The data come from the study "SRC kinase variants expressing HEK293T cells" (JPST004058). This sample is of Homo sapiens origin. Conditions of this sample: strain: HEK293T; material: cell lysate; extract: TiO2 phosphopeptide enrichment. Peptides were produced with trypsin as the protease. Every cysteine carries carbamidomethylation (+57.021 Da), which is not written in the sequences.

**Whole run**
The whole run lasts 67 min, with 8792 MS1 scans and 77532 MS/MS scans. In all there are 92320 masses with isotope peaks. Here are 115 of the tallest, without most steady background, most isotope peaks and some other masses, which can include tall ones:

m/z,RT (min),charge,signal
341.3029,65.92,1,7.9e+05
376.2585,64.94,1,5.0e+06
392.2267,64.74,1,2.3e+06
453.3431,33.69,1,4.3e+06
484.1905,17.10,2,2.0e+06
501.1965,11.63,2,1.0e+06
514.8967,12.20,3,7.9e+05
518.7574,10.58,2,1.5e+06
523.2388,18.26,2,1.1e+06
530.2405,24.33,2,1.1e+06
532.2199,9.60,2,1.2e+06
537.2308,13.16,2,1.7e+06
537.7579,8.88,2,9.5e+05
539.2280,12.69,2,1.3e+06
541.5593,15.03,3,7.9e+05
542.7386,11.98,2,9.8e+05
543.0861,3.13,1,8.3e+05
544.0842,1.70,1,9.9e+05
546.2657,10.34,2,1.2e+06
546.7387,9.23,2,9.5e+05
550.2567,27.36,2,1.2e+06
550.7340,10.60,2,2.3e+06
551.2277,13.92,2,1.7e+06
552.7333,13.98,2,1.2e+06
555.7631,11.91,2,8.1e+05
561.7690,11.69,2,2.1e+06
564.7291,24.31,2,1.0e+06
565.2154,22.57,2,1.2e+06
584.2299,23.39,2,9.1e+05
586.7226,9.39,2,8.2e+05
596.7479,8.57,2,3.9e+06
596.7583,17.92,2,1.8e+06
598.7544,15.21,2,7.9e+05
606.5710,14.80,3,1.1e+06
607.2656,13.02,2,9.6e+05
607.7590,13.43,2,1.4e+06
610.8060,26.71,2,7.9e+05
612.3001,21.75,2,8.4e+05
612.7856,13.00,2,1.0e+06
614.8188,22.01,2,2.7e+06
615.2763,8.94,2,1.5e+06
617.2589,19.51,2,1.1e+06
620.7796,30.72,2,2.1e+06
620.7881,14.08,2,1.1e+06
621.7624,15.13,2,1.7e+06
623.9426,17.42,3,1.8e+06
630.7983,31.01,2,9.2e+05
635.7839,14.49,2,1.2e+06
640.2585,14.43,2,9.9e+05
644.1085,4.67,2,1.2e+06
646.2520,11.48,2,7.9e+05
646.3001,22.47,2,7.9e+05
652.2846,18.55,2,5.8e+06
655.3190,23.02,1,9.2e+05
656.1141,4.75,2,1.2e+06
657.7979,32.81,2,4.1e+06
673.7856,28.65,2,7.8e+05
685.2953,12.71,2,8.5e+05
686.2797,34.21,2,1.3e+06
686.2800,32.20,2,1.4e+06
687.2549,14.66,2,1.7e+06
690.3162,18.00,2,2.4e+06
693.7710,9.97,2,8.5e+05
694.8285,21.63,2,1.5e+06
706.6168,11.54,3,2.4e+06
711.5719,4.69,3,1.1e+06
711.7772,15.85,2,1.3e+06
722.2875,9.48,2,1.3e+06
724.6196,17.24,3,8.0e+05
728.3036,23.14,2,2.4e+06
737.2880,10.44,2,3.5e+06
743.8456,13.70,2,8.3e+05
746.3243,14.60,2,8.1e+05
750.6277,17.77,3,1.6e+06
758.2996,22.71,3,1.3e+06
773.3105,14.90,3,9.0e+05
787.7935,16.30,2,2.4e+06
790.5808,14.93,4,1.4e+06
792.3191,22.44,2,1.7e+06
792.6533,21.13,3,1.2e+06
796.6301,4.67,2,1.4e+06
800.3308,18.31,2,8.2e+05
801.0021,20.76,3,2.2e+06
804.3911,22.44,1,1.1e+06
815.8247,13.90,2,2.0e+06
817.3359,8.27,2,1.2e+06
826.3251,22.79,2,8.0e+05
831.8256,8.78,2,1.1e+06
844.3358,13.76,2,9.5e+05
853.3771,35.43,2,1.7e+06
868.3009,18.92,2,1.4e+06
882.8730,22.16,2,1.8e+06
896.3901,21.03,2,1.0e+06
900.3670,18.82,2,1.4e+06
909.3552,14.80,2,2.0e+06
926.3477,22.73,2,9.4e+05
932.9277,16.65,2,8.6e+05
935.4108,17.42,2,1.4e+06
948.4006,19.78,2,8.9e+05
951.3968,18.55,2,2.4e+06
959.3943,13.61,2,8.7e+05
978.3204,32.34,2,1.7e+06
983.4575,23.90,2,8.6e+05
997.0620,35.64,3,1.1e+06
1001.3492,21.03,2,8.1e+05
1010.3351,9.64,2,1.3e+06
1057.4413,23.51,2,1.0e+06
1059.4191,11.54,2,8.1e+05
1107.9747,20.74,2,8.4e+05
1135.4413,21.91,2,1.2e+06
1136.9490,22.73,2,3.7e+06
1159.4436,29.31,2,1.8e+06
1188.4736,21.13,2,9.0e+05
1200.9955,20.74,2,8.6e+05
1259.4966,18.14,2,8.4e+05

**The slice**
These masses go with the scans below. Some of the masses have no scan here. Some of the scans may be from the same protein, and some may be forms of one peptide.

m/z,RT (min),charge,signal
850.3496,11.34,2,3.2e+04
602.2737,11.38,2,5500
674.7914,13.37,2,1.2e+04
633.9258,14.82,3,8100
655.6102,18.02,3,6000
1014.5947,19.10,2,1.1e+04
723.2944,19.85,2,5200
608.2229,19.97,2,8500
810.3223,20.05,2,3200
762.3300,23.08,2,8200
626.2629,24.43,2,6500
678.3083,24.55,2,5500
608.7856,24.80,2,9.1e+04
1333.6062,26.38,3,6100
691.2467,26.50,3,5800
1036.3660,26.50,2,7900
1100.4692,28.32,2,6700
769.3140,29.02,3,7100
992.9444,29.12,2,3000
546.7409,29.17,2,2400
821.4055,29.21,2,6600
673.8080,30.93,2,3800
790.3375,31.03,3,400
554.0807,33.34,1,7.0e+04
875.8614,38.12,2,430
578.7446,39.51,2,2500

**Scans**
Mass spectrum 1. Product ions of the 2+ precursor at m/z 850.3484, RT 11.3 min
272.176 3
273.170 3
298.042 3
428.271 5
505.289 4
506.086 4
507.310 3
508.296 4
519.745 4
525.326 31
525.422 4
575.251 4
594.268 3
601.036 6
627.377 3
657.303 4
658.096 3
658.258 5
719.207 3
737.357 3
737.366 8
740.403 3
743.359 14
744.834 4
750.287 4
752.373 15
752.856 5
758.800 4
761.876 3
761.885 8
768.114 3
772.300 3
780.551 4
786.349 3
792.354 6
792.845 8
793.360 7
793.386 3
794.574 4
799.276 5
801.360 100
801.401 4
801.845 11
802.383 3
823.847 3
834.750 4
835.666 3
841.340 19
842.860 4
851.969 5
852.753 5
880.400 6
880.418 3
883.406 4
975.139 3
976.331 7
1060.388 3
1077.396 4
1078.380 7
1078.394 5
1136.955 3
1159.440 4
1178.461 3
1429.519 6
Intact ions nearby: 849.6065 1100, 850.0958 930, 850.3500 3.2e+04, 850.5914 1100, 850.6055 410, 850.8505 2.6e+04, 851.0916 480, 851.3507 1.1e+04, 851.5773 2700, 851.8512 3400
Putative IDs: {"LSGEHS(ph)ESST(ph)PRPR": "30%", "LSGEHS(ph)ES(ph)STPRPR": "15%", "LSGEHS(ph)ESS(ph)TPRPR": "15%", "LS(ph)GEHSESST(ph)PRPR": "10%"}
Marked peaks (best match): y(2) (272.176), y(3) (428.271), y(4)-H2O (507.310), y(4)-NH3 (508.296), y(4) (525.326), y(12) 2+ (750.287), y(6) (793.360), precursor-H3PO4 2+ (801.360), precursor-H2O 2+ (841.340), y(7) (880.400), b(9)-H2O (976.331), b(10)-H3PO4 (1077.396), b(10)-H3PO4 13C (1078.394)

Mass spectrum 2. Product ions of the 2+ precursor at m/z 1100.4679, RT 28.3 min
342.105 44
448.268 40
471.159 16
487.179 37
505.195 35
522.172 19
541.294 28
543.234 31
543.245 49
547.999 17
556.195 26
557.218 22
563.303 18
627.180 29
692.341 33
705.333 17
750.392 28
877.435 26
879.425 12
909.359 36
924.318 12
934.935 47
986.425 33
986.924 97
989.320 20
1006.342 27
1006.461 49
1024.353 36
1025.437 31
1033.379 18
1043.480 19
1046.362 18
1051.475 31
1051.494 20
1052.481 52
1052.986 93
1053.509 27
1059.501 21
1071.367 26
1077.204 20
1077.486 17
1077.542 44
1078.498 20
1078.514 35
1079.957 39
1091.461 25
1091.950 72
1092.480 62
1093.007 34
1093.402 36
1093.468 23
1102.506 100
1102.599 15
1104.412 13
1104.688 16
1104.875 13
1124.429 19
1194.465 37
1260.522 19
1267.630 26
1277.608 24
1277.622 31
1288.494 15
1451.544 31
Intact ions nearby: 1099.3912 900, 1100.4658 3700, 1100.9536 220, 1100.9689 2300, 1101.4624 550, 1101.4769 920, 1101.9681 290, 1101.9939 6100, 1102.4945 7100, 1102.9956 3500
Putative IDs: {"NNEES(ph)PTATVAEQGEDITSK": "90%", "NNEESPT(ph)ATVAEQGEDITSK": "5%"}
Marked peaks (best match): y(4) (448.268), b(4) (487.179), int(PTATVA) (541.294), b(5)-H3PO4 (556.195), y(5) (563.303), y(6) (692.341), y(8) (877.435), y(18) 2+ (986.425), b(9)-H2O (1006.342), y(9) (1006.461), b(9) (1024.353), b(10)-H3PO4 (1025.437), precursor-H3PO4 2+ (1051.475), y(10)-H2O (1059.501), y(10) (1077.486), y(10) 13C (1078.498), precursor-H2O 2+ (1091.461), precursor-NH3 2+ (1091.950), b(11) (1194.465), y(12) (1277.622), b(13) (1451.544)

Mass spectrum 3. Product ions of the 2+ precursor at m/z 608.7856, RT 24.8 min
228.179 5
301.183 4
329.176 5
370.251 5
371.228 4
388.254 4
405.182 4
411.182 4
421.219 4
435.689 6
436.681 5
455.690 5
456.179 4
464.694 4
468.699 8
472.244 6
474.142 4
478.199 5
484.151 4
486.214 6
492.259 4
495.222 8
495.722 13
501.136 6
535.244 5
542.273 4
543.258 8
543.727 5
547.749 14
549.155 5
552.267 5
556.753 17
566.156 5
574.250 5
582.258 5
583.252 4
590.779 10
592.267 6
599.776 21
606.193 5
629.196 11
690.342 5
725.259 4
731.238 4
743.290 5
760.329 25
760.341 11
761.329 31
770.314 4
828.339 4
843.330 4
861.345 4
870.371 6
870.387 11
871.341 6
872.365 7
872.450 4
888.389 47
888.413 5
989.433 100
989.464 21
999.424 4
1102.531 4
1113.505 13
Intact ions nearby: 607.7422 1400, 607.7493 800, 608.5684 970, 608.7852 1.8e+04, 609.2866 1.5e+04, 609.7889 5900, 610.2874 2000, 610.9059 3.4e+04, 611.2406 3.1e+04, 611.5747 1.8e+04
Putative IDs: {"NLTQY(ph)EQLK": "99%"}
Marked peaks: a(3) (301.183), y(3)-NH3 (371.228), y(3) (388.254), y(6)-H2O 2+ (435.689), y(7)-H2O 2+ (486.214), y(7) 2+ (495.222), int(QY(ph)E) (501.136), y(8)-NH3 2+ (543.258), precursor-H2O 2+ (599.776), int(QY(ph)EQ) (629.196), y(5) (760.329), y(6)-H2O (870.371), y(6) (888.389), y(7) (989.433), y(8) (1102.531)

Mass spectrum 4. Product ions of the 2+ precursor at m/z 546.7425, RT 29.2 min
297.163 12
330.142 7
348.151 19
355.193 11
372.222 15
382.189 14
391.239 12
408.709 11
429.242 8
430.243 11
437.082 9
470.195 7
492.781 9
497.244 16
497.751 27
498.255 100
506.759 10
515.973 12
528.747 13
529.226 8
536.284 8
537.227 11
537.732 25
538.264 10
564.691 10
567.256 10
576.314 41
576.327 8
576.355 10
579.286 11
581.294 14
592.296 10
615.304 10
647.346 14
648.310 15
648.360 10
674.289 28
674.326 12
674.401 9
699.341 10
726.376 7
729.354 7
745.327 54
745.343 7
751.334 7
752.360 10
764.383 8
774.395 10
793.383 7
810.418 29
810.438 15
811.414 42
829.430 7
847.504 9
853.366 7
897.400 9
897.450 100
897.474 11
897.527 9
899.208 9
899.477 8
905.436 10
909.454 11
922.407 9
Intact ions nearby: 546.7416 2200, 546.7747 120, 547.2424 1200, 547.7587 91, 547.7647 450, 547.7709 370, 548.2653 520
Putative IDs: {"PSYAFGS(ph)VGK": "99%"}
Marked peaks: b(3)-H2O (330.142), b(3) (348.151), y(4)-H3PO4 (372.222), y(5)-H3PO4 (429.242), y(4) (470.195), precursor-H3PO4 2+ (497.751), precursor-H2O 2+ (537.732), y(6)-H3PO4 (576.314), y(7)-H3PO4 (647.346), y(6) (674.289), y(7) (745.327), y(8)-H3PO4 (810.418), y(9)-H3PO4 (897.450)

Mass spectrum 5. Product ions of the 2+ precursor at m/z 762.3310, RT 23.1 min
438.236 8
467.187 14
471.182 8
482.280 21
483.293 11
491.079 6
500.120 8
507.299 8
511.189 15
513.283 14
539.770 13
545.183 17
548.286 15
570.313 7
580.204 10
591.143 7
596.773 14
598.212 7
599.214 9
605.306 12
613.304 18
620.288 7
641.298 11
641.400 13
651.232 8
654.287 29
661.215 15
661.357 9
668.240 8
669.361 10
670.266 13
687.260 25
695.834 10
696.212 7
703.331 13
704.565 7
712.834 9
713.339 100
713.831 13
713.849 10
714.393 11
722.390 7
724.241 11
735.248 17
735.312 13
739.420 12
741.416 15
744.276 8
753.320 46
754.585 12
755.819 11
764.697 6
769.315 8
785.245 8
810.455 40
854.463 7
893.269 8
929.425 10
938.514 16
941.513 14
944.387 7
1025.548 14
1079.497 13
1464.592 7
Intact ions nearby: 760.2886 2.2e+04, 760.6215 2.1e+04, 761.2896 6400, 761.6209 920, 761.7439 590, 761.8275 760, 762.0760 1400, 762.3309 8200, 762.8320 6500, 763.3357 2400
Putative IDs: {"SEDS(ph)SGAAGLSGLHR": "95%"}
Marked peaks: y(4) (482.280), y(11) 2+ (513.283), b(6)-H3PO4 (545.183), y(12) 2+ (596.773), y(13)-H3PO4 2+ (605.306), y(13) 2+ (654.287), b(8)-H3PO4 (687.260), precursor-H3PO4 2+ (713.339), y(7)-NH3 (722.390), y(7) (739.420), b(9)-H3PO4 (744.276), precursor-H2O 2+ (753.320), b(8) (785.245), y(8) (810.455), y(10) (938.514), b(11)-H3PO4 (944.387), y(11) (1025.548)

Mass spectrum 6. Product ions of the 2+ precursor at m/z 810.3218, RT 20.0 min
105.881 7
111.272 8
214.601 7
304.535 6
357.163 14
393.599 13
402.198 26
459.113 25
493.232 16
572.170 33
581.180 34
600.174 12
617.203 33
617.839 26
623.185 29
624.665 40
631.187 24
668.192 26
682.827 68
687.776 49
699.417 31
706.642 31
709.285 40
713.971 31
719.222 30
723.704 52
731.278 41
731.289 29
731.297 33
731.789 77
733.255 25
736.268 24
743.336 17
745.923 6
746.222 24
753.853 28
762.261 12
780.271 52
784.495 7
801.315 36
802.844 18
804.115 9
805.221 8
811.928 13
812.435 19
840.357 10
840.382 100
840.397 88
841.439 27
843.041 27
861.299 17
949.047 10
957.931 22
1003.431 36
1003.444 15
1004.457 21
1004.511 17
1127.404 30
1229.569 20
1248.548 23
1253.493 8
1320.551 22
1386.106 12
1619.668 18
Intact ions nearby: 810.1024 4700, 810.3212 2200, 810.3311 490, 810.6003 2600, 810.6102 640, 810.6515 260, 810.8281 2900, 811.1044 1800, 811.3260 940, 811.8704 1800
Putative IDs: {"GTSQY(ph)YPSYSGSSR": "90%"}
Marked peaks: y(5) (493.232), b(5)-NH3 (600.174), b(5) (617.203), y(11) 2+ (687.776), y(12) 2+ (731.289), y(7) (743.336), b(6)-H2O (762.261), b(6) (780.271), precursor-H2O 2+ (801.315), y(8) (840.382), y(9) (1003.444), b(9) (1127.404)

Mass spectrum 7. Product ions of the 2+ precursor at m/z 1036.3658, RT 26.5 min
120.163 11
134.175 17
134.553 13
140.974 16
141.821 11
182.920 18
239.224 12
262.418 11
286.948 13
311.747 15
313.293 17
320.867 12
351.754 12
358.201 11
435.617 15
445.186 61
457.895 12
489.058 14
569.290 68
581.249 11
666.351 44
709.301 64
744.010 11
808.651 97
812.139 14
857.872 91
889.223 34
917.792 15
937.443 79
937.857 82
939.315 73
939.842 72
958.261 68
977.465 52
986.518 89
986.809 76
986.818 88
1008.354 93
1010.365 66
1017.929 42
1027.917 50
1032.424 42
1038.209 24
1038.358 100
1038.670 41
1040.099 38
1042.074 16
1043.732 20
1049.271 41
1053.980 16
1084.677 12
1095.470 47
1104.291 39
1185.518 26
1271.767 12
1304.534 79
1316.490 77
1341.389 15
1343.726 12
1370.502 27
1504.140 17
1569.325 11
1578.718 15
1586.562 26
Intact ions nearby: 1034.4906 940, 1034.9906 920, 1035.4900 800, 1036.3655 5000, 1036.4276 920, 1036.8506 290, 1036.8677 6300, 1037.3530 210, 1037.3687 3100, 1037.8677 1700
Putative IDs: {"GHMCY(ph)CCPEMVEYQK": "90%"}
Marked peaks: y(5) (666.351), b(6) (889.223), y(13) 2+ (939.315), b(7) (1049.271), y(11) (1586.562)

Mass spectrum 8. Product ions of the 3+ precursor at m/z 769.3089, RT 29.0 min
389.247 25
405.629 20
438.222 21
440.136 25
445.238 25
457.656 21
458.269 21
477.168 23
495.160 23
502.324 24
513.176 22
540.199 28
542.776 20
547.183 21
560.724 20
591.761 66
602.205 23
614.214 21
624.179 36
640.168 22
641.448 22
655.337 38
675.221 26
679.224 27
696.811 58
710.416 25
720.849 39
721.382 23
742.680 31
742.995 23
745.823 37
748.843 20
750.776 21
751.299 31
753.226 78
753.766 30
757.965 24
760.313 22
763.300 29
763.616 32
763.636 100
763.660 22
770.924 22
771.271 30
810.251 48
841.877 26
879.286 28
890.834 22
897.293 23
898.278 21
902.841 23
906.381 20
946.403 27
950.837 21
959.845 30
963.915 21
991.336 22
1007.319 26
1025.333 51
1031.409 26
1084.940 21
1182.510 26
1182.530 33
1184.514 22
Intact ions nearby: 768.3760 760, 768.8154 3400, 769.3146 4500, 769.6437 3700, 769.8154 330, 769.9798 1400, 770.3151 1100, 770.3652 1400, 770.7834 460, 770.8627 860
Putative IDs: {"HY(ph)NEEGSQVY(ph)NDAHILEK": "99%"}
Marked peaks: b(6) 2+ (405.629), b(7)-H2O 2+ (440.136), y(4) (502.324), b(8) 2+ (513.176), y(9) 2+ (591.761), b(4) (624.179), b(10)-H2O 2+ (675.221), y(11)-NH3 2+ (696.811), y(6) (710.416), y(12) 2+ (748.843), b(5) (753.226), precursor-H2O 3+ (763.300), precursor-NH3 3+ (763.636), b(6) (810.251), y(14) 2+ (841.877), b(7) (897.293), y(15) 2+ (906.381), b(15)-NH3 2+ (950.837), b(8)-H2O (1007.319), b(8) (1025.333), y(17) 2+ (1084.940), y(9) (1182.510)

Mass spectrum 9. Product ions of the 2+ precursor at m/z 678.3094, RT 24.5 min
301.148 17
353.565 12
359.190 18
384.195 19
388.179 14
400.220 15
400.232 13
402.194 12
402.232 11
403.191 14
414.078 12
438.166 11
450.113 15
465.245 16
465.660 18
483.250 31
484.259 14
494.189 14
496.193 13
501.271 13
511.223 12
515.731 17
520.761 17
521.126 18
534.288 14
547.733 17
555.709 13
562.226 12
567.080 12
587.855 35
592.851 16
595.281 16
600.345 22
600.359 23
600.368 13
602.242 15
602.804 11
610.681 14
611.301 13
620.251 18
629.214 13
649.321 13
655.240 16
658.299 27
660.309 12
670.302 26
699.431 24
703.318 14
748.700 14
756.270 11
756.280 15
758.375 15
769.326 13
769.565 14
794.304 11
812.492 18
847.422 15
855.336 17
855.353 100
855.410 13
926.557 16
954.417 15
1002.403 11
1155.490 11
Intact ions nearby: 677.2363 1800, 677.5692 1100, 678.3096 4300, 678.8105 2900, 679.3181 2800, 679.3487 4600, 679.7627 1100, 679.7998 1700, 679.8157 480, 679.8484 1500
Putative IDs: {"SLNSVVTS(ph)EPDK": "85%", "SLNSVVT(ph)SEPDK": "15%"}
Marked peaks (best match): int(NSV) (301.148), y(3) (359.190), b(4)-H2O (384.195), int(NSVV) (400.220), b(4) (402.194), b(5)-H2O (483.250), b(5) (501.271), b(6) (600.345), y(5) (655.240), y(6)-H3PO4 (658.299), y(6) (756.280), y(7) (855.353), y(8) (954.417), y(10) (1155.490)

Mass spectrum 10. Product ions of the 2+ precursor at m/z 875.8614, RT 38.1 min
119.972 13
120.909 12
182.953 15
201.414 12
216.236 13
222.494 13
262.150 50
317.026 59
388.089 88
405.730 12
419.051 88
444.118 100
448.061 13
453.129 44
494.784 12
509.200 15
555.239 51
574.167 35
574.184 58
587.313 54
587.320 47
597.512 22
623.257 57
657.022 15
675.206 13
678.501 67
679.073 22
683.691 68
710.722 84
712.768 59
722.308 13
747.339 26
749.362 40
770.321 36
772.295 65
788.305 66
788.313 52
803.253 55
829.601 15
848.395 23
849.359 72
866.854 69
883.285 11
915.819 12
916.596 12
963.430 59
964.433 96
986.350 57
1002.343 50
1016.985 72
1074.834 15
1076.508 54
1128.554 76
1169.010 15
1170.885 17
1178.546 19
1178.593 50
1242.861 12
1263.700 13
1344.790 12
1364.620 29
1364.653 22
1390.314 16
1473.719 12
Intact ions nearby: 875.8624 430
Putative IDs: {"GSY(ph)WTIDTCPDISR": "99%"}
Marked peaks: y(2) (262.150), b(3) (388.089), b(4) (574.167), y(5) (587.313), b(5) (675.206), y(6) (747.339), b(6) (788.305), y(7) (848.395), precursor-H2O 2+ (866.854), y(8) (963.430), b(8)-H2O (986.350), y(9) (1076.508)

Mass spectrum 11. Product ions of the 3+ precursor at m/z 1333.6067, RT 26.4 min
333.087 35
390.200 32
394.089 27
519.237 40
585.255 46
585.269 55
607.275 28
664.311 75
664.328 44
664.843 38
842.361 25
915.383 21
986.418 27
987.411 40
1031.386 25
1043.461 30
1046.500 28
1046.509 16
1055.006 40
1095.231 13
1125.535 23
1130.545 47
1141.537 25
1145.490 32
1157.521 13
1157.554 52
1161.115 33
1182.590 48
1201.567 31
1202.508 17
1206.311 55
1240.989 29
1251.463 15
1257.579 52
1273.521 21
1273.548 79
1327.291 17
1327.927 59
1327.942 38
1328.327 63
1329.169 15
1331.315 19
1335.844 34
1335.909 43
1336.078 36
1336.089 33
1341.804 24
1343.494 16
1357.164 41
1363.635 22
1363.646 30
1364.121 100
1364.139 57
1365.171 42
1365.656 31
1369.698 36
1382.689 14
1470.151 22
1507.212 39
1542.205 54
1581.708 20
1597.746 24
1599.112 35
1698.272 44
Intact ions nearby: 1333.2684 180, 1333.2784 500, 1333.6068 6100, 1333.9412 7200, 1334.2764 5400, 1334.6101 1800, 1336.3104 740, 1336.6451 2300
Putative IDs: {"NVQQDNSEAGTQ(deam)PQVQTDAQQTSQSPPSPELTSEENK": "25%", "NVQQDNSEAGTQPQVQTDAQQTSQSPPSPELTSEENK selected as M+1": "15%", "NVQQDN(deam)SEAGTQPQVQTDAQQTSQSPPSPELTSEENK": "10%", "NVQQDNSEAGTQPQ(deam)VQTDAQQTSQSPPSPELTSEENK": "5%"}
Marked peaks (best match): y(3) (390.200), y(4) (519.237), b(5) (585.269), y(11)-NH3 2+ (607.275), y(12) 2+ (664.328), b(8) (915.383), b(9) (986.418), y(9) (1046.500), y(22) 2+ (1201.567), b(12) (1273.521), precursor-NH3 3+ (1327.927), y(25) 2+ (1363.646), y(25) 2+ 13C (1364.139), y(27)-NH3 2+ (1470.151), y(28) 2+ (1507.212)

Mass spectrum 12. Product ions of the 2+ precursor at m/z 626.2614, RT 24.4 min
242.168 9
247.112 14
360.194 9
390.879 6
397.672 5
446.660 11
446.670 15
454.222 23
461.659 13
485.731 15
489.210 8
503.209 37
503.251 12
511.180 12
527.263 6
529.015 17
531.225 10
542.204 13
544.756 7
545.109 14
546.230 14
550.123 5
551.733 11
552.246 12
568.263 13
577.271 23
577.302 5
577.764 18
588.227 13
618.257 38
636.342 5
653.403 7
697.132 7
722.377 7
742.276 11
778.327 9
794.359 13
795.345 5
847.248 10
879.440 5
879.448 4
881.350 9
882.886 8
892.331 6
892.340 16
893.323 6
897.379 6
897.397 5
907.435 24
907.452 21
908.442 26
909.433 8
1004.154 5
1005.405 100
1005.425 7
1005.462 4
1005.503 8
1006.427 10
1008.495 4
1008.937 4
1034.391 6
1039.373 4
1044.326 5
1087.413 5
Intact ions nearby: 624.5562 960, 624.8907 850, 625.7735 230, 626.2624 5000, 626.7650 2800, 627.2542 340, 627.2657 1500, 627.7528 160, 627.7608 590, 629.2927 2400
Putative IDs: {"T(ph)RHNSTDLPM": "45%", "TRHNS(ph)TDLPM": "35%", "TRHNST(ph)DLPM": "10%"}
Marked peaks (best match): y(2) (247.112), y(3) (360.194), b(7) 2+ (446.670), b(8)-H3PO4 2+ (454.222), b(8) 2+ (503.209), b(9) 2+ (551.733), precursor-H3PO4 2+ (577.271), b(7)-H3PO4 (794.359), b(7) (892.331), y(8)-NH3 (897.379), b(8)-H3PO4 (907.435), b(8)-H3PO4 13C (908.442), b(8) (1005.425)

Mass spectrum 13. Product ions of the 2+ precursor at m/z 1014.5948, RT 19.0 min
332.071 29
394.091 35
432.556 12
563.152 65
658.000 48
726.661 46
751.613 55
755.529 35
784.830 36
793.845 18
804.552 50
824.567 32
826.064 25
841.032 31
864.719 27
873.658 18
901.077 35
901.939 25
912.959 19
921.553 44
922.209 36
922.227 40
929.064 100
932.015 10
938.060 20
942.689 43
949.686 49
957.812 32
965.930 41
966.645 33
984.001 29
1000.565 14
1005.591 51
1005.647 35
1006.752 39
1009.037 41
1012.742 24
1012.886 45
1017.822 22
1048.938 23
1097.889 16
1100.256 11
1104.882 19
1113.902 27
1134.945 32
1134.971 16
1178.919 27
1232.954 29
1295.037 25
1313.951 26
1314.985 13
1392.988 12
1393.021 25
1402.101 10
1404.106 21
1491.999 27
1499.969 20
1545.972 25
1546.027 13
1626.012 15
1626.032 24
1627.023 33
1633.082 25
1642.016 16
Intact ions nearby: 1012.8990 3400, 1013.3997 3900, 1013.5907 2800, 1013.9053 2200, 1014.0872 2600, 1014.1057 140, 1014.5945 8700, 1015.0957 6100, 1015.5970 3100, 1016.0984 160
Putative IDs: unknown

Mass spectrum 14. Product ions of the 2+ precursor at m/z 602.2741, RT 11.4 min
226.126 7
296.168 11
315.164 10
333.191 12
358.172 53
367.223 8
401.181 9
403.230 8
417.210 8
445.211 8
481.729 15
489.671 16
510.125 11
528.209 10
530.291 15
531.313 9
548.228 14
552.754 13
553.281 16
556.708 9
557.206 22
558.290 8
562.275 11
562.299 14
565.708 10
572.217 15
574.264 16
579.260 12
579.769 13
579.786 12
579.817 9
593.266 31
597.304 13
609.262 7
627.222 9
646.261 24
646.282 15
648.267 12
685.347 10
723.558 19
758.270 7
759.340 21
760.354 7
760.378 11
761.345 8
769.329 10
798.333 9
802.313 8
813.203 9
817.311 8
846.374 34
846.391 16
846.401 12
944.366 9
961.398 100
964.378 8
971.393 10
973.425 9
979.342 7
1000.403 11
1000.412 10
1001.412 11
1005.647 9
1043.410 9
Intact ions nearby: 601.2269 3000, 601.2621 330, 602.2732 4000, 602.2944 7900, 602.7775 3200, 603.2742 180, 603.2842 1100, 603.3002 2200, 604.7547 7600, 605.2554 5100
Putative IDs: {"NKDSIDLY(ph)R": "99%"}
Marked peaks: b(3) (358.172), a(4) (417.210), b(4) (445.211), a(5) (530.291), precursor-H3PO4 2+ (553.281), b(5) (558.290), precursor-H2O 2+ (593.266), y(4) (646.261), y(5) (759.340), y(6) (846.374), y(7)-NH3 (944.366), y(7) (961.398)

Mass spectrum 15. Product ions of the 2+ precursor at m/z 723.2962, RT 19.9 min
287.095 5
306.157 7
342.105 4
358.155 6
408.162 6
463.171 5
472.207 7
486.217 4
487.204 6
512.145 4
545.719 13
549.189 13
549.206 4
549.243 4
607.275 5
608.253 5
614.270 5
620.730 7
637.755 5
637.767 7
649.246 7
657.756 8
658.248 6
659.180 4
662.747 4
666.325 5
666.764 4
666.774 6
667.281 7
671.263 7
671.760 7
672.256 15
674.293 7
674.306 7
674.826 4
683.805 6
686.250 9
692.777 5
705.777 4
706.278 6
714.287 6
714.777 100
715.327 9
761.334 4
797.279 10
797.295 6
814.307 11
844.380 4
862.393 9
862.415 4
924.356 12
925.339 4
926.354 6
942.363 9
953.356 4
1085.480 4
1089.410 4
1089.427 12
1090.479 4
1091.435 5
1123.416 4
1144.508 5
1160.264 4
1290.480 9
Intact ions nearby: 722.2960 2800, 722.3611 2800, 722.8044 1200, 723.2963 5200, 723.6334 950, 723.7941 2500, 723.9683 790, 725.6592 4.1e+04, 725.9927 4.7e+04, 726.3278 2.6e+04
Putative IDs: {"NGNAFQQHY(ph)MR": "99%"}
Marked peaks: y(2) (306.157), y(6)-NH3 2+ (463.171), b(5)-H2O (486.217), y(3) (549.189), b(6)-H2O (614.270), y(9) 2+ (637.755), y(10)-NH3 2+ (657.756), precursor-H3PO4 2+ (674.306), y(4) (686.250), precursor-H2O 2+ (714.287), precursor-NH3 2+ (714.777), y(5)-NH3 (797.279), y(5) (814.307), y(6)-NH3 (925.339), y(6) (942.363), y(7) (1089.427), b(9)-NH3 (1123.416)

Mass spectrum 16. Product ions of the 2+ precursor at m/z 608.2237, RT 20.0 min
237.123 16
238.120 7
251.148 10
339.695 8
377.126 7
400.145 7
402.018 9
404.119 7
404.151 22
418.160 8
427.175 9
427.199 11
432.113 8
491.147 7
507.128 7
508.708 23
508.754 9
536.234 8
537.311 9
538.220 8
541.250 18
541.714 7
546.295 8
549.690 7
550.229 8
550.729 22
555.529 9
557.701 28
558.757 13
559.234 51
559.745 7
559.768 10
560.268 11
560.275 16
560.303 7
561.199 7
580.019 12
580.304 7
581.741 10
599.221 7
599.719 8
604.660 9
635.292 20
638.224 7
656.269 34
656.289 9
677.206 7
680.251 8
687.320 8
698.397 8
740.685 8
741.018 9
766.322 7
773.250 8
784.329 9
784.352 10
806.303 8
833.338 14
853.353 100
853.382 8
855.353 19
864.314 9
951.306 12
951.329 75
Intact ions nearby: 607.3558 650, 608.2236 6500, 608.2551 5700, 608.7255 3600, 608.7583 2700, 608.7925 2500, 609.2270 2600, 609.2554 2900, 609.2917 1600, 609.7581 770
Putative IDs: {"TYS(ph)QDCSFK": "99%"}
Marked peaks: a(2) (237.123), a(3) (404.119), y(7)-H3PO4 2+ (427.175), b(3) (432.113), y(8)-H3PO4 2+ (508.708), y(4) (541.250), y(8) 2+ (557.701), precursor-H3PO4 2+ (559.234), precursor-H2O 2+ (599.221), precursor-NH3 2+ (599.719), y(5) (656.269), y(6)-H2O (766.322), y(6) (784.329), y(7)-H3PO4 (853.353), y(7) (951.329)

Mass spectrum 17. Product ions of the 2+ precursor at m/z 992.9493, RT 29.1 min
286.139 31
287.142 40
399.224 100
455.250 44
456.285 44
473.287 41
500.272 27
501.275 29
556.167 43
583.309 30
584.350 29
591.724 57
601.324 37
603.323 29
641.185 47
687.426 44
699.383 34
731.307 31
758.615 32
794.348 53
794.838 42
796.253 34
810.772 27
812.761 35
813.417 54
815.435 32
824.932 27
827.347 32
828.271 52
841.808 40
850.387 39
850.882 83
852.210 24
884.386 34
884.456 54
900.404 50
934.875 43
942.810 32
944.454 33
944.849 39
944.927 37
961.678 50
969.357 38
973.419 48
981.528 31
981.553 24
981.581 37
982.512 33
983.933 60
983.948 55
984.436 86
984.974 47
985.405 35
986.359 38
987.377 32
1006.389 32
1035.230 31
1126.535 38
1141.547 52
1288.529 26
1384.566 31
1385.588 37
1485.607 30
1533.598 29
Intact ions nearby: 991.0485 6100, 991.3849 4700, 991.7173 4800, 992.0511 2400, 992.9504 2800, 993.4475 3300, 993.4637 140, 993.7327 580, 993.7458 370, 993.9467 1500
Putative IDs: {"GEVITTY(ph)CPANNEPIAR": "95%", "GEVITT(ph)YCPANNEPIAR": "5%"}
Marked peaks (best match): b(3) (286.139), b(4) (399.224), y(4) (456.285), b(5) (500.272), b(6)-H2O (583.309), b(6) (601.324), y(6) (699.383), y(7) (813.417), y(14) 2+ (850.387), y(8) (884.456), y(9) (981.528), precursor-H2O 2+ (983.933), precursor-NH3 2+ (984.436), b(8)-H2O (986.359), y(10) (1141.547), y(11) (1384.566), y(12) (1485.607)

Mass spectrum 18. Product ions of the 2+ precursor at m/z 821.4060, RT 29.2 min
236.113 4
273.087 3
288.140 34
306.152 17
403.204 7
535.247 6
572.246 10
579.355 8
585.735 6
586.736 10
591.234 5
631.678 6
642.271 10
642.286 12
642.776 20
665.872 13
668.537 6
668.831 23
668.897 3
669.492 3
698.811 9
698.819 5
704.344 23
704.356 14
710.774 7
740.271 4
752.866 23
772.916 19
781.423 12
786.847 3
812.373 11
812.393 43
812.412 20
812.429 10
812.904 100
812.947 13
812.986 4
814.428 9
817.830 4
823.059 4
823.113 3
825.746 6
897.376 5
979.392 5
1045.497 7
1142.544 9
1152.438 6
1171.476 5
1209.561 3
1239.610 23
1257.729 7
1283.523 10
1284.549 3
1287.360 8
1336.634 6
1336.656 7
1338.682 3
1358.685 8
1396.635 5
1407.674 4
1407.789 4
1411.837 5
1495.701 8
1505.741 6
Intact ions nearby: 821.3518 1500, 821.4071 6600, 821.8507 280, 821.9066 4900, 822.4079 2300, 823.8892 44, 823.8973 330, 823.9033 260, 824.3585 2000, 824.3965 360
Putative IDs: {"HPAPPPSNY(ph)EILVK": "99%"}
Marked peaks: b(3)-H2O (288.140), b(3) (306.152), b(4) (403.204), b(10) 2+ (585.735), b(11) 2+ (642.271), y(11) 2+ (668.831), b(12) 2+ (698.819), y(12) 2+ (704.344), y(13) 2+ (752.866), precursor-H2O 2+ (812.393), precursor-NH3 2+ (812.904), y(8) (1045.497), y(9) (1142.544), b(10)-H2O (1152.438), y(10) (1239.610), b(11) (1283.523), y(11) (1336.656), b(12) (1396.635), y(12) (1407.674), b(13) (1495.701)

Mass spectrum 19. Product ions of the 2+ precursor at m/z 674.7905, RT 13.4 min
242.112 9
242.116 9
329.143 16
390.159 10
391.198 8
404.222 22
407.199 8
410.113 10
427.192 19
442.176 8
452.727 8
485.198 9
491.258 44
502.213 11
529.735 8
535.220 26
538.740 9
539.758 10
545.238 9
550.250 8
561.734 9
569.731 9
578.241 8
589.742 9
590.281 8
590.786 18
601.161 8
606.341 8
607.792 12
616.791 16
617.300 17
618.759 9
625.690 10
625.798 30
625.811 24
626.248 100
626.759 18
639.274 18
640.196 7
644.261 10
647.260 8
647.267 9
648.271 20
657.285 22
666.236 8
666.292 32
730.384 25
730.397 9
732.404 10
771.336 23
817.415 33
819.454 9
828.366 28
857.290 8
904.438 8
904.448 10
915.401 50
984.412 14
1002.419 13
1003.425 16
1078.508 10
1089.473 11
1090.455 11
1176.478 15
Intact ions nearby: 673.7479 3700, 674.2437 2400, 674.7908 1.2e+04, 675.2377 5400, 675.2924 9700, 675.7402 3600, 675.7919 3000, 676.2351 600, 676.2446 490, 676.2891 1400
Putative IDs: {"ATSSSSGS(ph)LSATGR": "95%"}
Marked peaks: b(3)-H2O (242.112), b(4)-H2O (329.143), y(4) (404.222), y(10)-H3PO4 2+ (452.727), y(5) (491.258), y(12)-H3PO4 2+ (539.758), y(11) 2+ (545.238), a(7) (550.250), b(7) (578.241), y(13)-H3PO4 2+ (590.281), precursor-H3PO4 2+ (625.798), y(13) 2+ (639.274), b(8)-H3PO4 (647.260), y(8)-H3PO4 (730.384), y(7) (771.336), y(9)-H3PO4 (817.415), y(8) (828.366), y(10)-H3PO4 (904.448), y(9) (915.401), y(10)-H2O (984.412), y(10) (1002.419), y(10) 13C (1003.425), y(12)-H3PO4 (1078.508), y(11) (1089.473), y(12) (1176.478)

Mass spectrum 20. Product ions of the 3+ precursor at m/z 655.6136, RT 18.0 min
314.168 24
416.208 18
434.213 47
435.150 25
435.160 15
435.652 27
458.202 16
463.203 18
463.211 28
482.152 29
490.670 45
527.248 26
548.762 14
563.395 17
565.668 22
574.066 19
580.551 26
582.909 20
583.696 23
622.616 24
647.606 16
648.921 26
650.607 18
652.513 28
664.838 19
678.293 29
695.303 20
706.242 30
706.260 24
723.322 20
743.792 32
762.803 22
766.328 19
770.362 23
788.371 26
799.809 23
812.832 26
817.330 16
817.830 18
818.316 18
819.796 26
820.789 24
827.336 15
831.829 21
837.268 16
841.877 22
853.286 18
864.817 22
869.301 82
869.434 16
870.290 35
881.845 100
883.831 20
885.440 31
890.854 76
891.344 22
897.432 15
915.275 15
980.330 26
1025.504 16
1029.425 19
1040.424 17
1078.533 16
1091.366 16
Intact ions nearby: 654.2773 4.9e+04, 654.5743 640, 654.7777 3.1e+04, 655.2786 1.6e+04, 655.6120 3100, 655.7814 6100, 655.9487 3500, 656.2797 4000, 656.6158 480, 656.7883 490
Putative IDs: {"ALEQKPDDAQYY(ph)CQR": "95%"}
Marked peaks: b(3) (314.168), y(5) 2+ (435.150), y(5) 2+ 13C (435.652), y(3) (463.211), y(6)-NH3 2+ (490.670), b(10) 2+ (548.762), y(8)-NH3 2+ (583.696), y(4) (706.242), y(12)-H2O 2+ (817.330), y(12)-NH3 2+ (817.830), b(13) 2+ (831.829), y(5) (869.301), a(8) (869.434), y(13)-H2O 2+ (881.845), y(13) 2+ (890.854), b(8) (897.432), y(6)-NH3 (980.330), b(10)-H2O (1078.533)

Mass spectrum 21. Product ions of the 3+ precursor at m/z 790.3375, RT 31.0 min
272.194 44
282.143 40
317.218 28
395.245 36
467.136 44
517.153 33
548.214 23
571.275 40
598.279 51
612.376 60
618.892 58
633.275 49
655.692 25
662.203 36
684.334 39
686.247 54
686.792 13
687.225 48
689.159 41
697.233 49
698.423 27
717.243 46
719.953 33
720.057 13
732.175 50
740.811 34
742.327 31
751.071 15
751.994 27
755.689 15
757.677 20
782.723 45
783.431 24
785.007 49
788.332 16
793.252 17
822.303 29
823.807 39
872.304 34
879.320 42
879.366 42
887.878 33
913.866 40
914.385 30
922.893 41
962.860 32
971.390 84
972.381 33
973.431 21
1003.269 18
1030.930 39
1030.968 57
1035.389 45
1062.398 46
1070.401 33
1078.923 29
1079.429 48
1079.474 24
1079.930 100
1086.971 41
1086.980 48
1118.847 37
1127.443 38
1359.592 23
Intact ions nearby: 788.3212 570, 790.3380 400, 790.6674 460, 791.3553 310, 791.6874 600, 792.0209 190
Putative IDs: {"VLSQALNGDSDS(ph)EDMLNSEHK": "35%", "VLSQALNGDSDSEDMLNS(ph)EHK": "25%", "VLSQALNGDS(ph)DSEDMLNSEHK": "25%"}
Marked peaks (best match): a(3) (272.194), b(6) (612.376), precursor-H3PO4 3+ (757.677), b(8) (783.431), y(14) 2+ (822.303), y(15) 2+ (879.320), y(17)-NH3 2+ (962.860), y(17) 2+ (971.390), y(8) (973.431), y(19)-NH3 2+ (1070.401), y(19) 2+ (1078.923), y(19) 2+ 13C (1079.429), y(19) 2+ 13C2 (1079.930)

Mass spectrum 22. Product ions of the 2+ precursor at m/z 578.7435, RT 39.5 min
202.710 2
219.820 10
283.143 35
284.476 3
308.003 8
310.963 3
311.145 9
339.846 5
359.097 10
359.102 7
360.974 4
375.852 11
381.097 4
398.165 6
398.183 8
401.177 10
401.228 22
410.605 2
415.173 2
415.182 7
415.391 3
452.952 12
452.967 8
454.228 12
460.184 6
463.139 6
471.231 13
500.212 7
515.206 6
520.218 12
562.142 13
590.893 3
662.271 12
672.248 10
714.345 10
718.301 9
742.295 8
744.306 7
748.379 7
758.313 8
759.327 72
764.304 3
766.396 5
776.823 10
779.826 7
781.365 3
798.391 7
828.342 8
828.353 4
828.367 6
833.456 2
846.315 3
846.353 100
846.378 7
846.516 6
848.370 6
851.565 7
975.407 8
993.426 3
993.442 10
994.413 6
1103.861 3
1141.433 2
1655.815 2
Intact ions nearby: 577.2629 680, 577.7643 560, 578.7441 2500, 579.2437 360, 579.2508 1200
Putative IDs: {"YFSPFRPY(ph)": "99%"}
Marked peaks: a(2) (283.143), y(2) (359.102), b(3) (398.165), int(PFR) (401.228), y(6)-NH3 2+ (415.173), y(3) (515.206), y(4) (662.271), y(5)-NH3 (742.295), y(5) (759.327), b(6)-NH3 (781.365), b(6) (798.391), y(6)-H2O (828.342), y(6) (846.353), y(7)-H2O (975.407), y(7) (993.426)

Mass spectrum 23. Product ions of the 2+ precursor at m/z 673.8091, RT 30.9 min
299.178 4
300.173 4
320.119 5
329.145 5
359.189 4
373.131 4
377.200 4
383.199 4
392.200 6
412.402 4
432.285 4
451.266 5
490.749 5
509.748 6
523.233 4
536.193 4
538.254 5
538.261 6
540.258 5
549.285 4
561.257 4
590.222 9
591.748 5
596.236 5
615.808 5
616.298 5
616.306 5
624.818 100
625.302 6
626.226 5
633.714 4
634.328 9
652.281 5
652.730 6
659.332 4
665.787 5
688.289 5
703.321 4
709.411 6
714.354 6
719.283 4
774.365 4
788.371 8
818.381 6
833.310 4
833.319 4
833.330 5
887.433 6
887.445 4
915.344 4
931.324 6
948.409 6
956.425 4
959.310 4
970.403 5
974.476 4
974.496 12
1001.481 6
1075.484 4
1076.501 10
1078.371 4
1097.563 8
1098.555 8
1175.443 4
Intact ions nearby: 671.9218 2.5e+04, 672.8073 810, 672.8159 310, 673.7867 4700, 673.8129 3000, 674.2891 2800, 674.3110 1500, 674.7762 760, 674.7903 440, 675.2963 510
Putative IDs: {"DGVGMVEY(ph)LRK": "99%"}
Marked peaks: b(4) (329.145), y(7) 2+ (509.748), y(8) 2+ (538.254), b(10)-H2O 2+ (591.748), y(10) 2+ (616.298), precursor-H3PO4 2+ (624.818), y(4) (659.332), b(7) (688.289), y(5) (788.371), y(6) (887.433), b(8) (931.324), y(8) (1075.484)

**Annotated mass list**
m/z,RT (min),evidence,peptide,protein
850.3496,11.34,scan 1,LSGEHS(ph)ESST(ph)PRPR (only a guess),"POGZ, if the peptide is right"
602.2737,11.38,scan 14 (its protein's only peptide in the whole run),NKDSIDLY(ph)R,CYP3A43 (rests on one peptide)
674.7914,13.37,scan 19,ATSSSSGS(ph)LSATGR,LMNB2
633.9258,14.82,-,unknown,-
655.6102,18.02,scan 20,ALEQKPDDAQYY(ph)CQR,SUGT1
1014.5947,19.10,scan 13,unknown,-
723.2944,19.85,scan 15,NGNAFQQHY(ph)MR,POGZ
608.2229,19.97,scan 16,TYS(ph)QDCSFK,PBRM1
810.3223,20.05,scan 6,GTSQY(ph)YPSYSGSSR,TCF3 (or a close relative)
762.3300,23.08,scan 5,SEDS(ph)SGAAGLSGLHR,PBRM1
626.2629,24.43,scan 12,T(ph)RHNSTDLPM (site uncertain),FRS2
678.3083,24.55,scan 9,SLNSVVTS(ph)EPDK (site uncertain),ATP7A
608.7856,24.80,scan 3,NLTQY(ph)EQLK,DCP1B
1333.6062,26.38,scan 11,NVQQDNSEAGTQ(deam)PQVQTDAQQTSQSPPSPELTSEENK (only a guess),"HSPH1, if the peptide is right"
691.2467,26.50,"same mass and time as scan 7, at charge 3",GHMCY(ph)CCPEMVEYQK,POGZ
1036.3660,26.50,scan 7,GHMCY(ph)CCPEMVEYQK,POGZ
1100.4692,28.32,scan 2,NNEES(ph)PTATVAEQGEDITSK (site uncertain),FKBP5
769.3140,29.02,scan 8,HY(ph)NEEGSQVY(ph)NDAHILEK,PBRM1
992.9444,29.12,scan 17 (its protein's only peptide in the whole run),GEVITTY(ph)CPANNEPIAR (site uncertain),ALDH7A1 (rests on one peptide)
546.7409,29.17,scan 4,PSYAFGS(ph)VGK,FKBP4
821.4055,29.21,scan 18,HPAPPPSNY(ph)EILVK,DIS3
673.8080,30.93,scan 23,DGVGMVEY(ph)LRK,SRSF9
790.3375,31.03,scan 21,VLSQALNGDSDS(ph)EDMLNSEHK (site uncertain),BRWD1
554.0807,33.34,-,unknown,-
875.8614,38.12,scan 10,GSY(ph)WTIDTCPDISR,FOXJ2
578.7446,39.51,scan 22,YFSPFRPY(ph),SRSF9

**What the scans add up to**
- Scans 5, 8 and 16: 3 peptides of Protein polybromo-1 (PBRM1, Q86U86). These scans cover residues 599-616 and 931-954 of its 1689 residues.
- Scans 7 and 15: 2 peptides of Pogo transposable element with ZNF domain (POGZ, Q7Z3K3). These scans cover residues 392-406 and 630-640 of its 1410 residues. Scan 1 may belong here too.
- Scans 22 and 23: 2 peptides of Serine/arginine-rich splicing factor 9 (SRSF9, Q13242). These scans cover residues 145-155 and 214-221 of its 221 residues.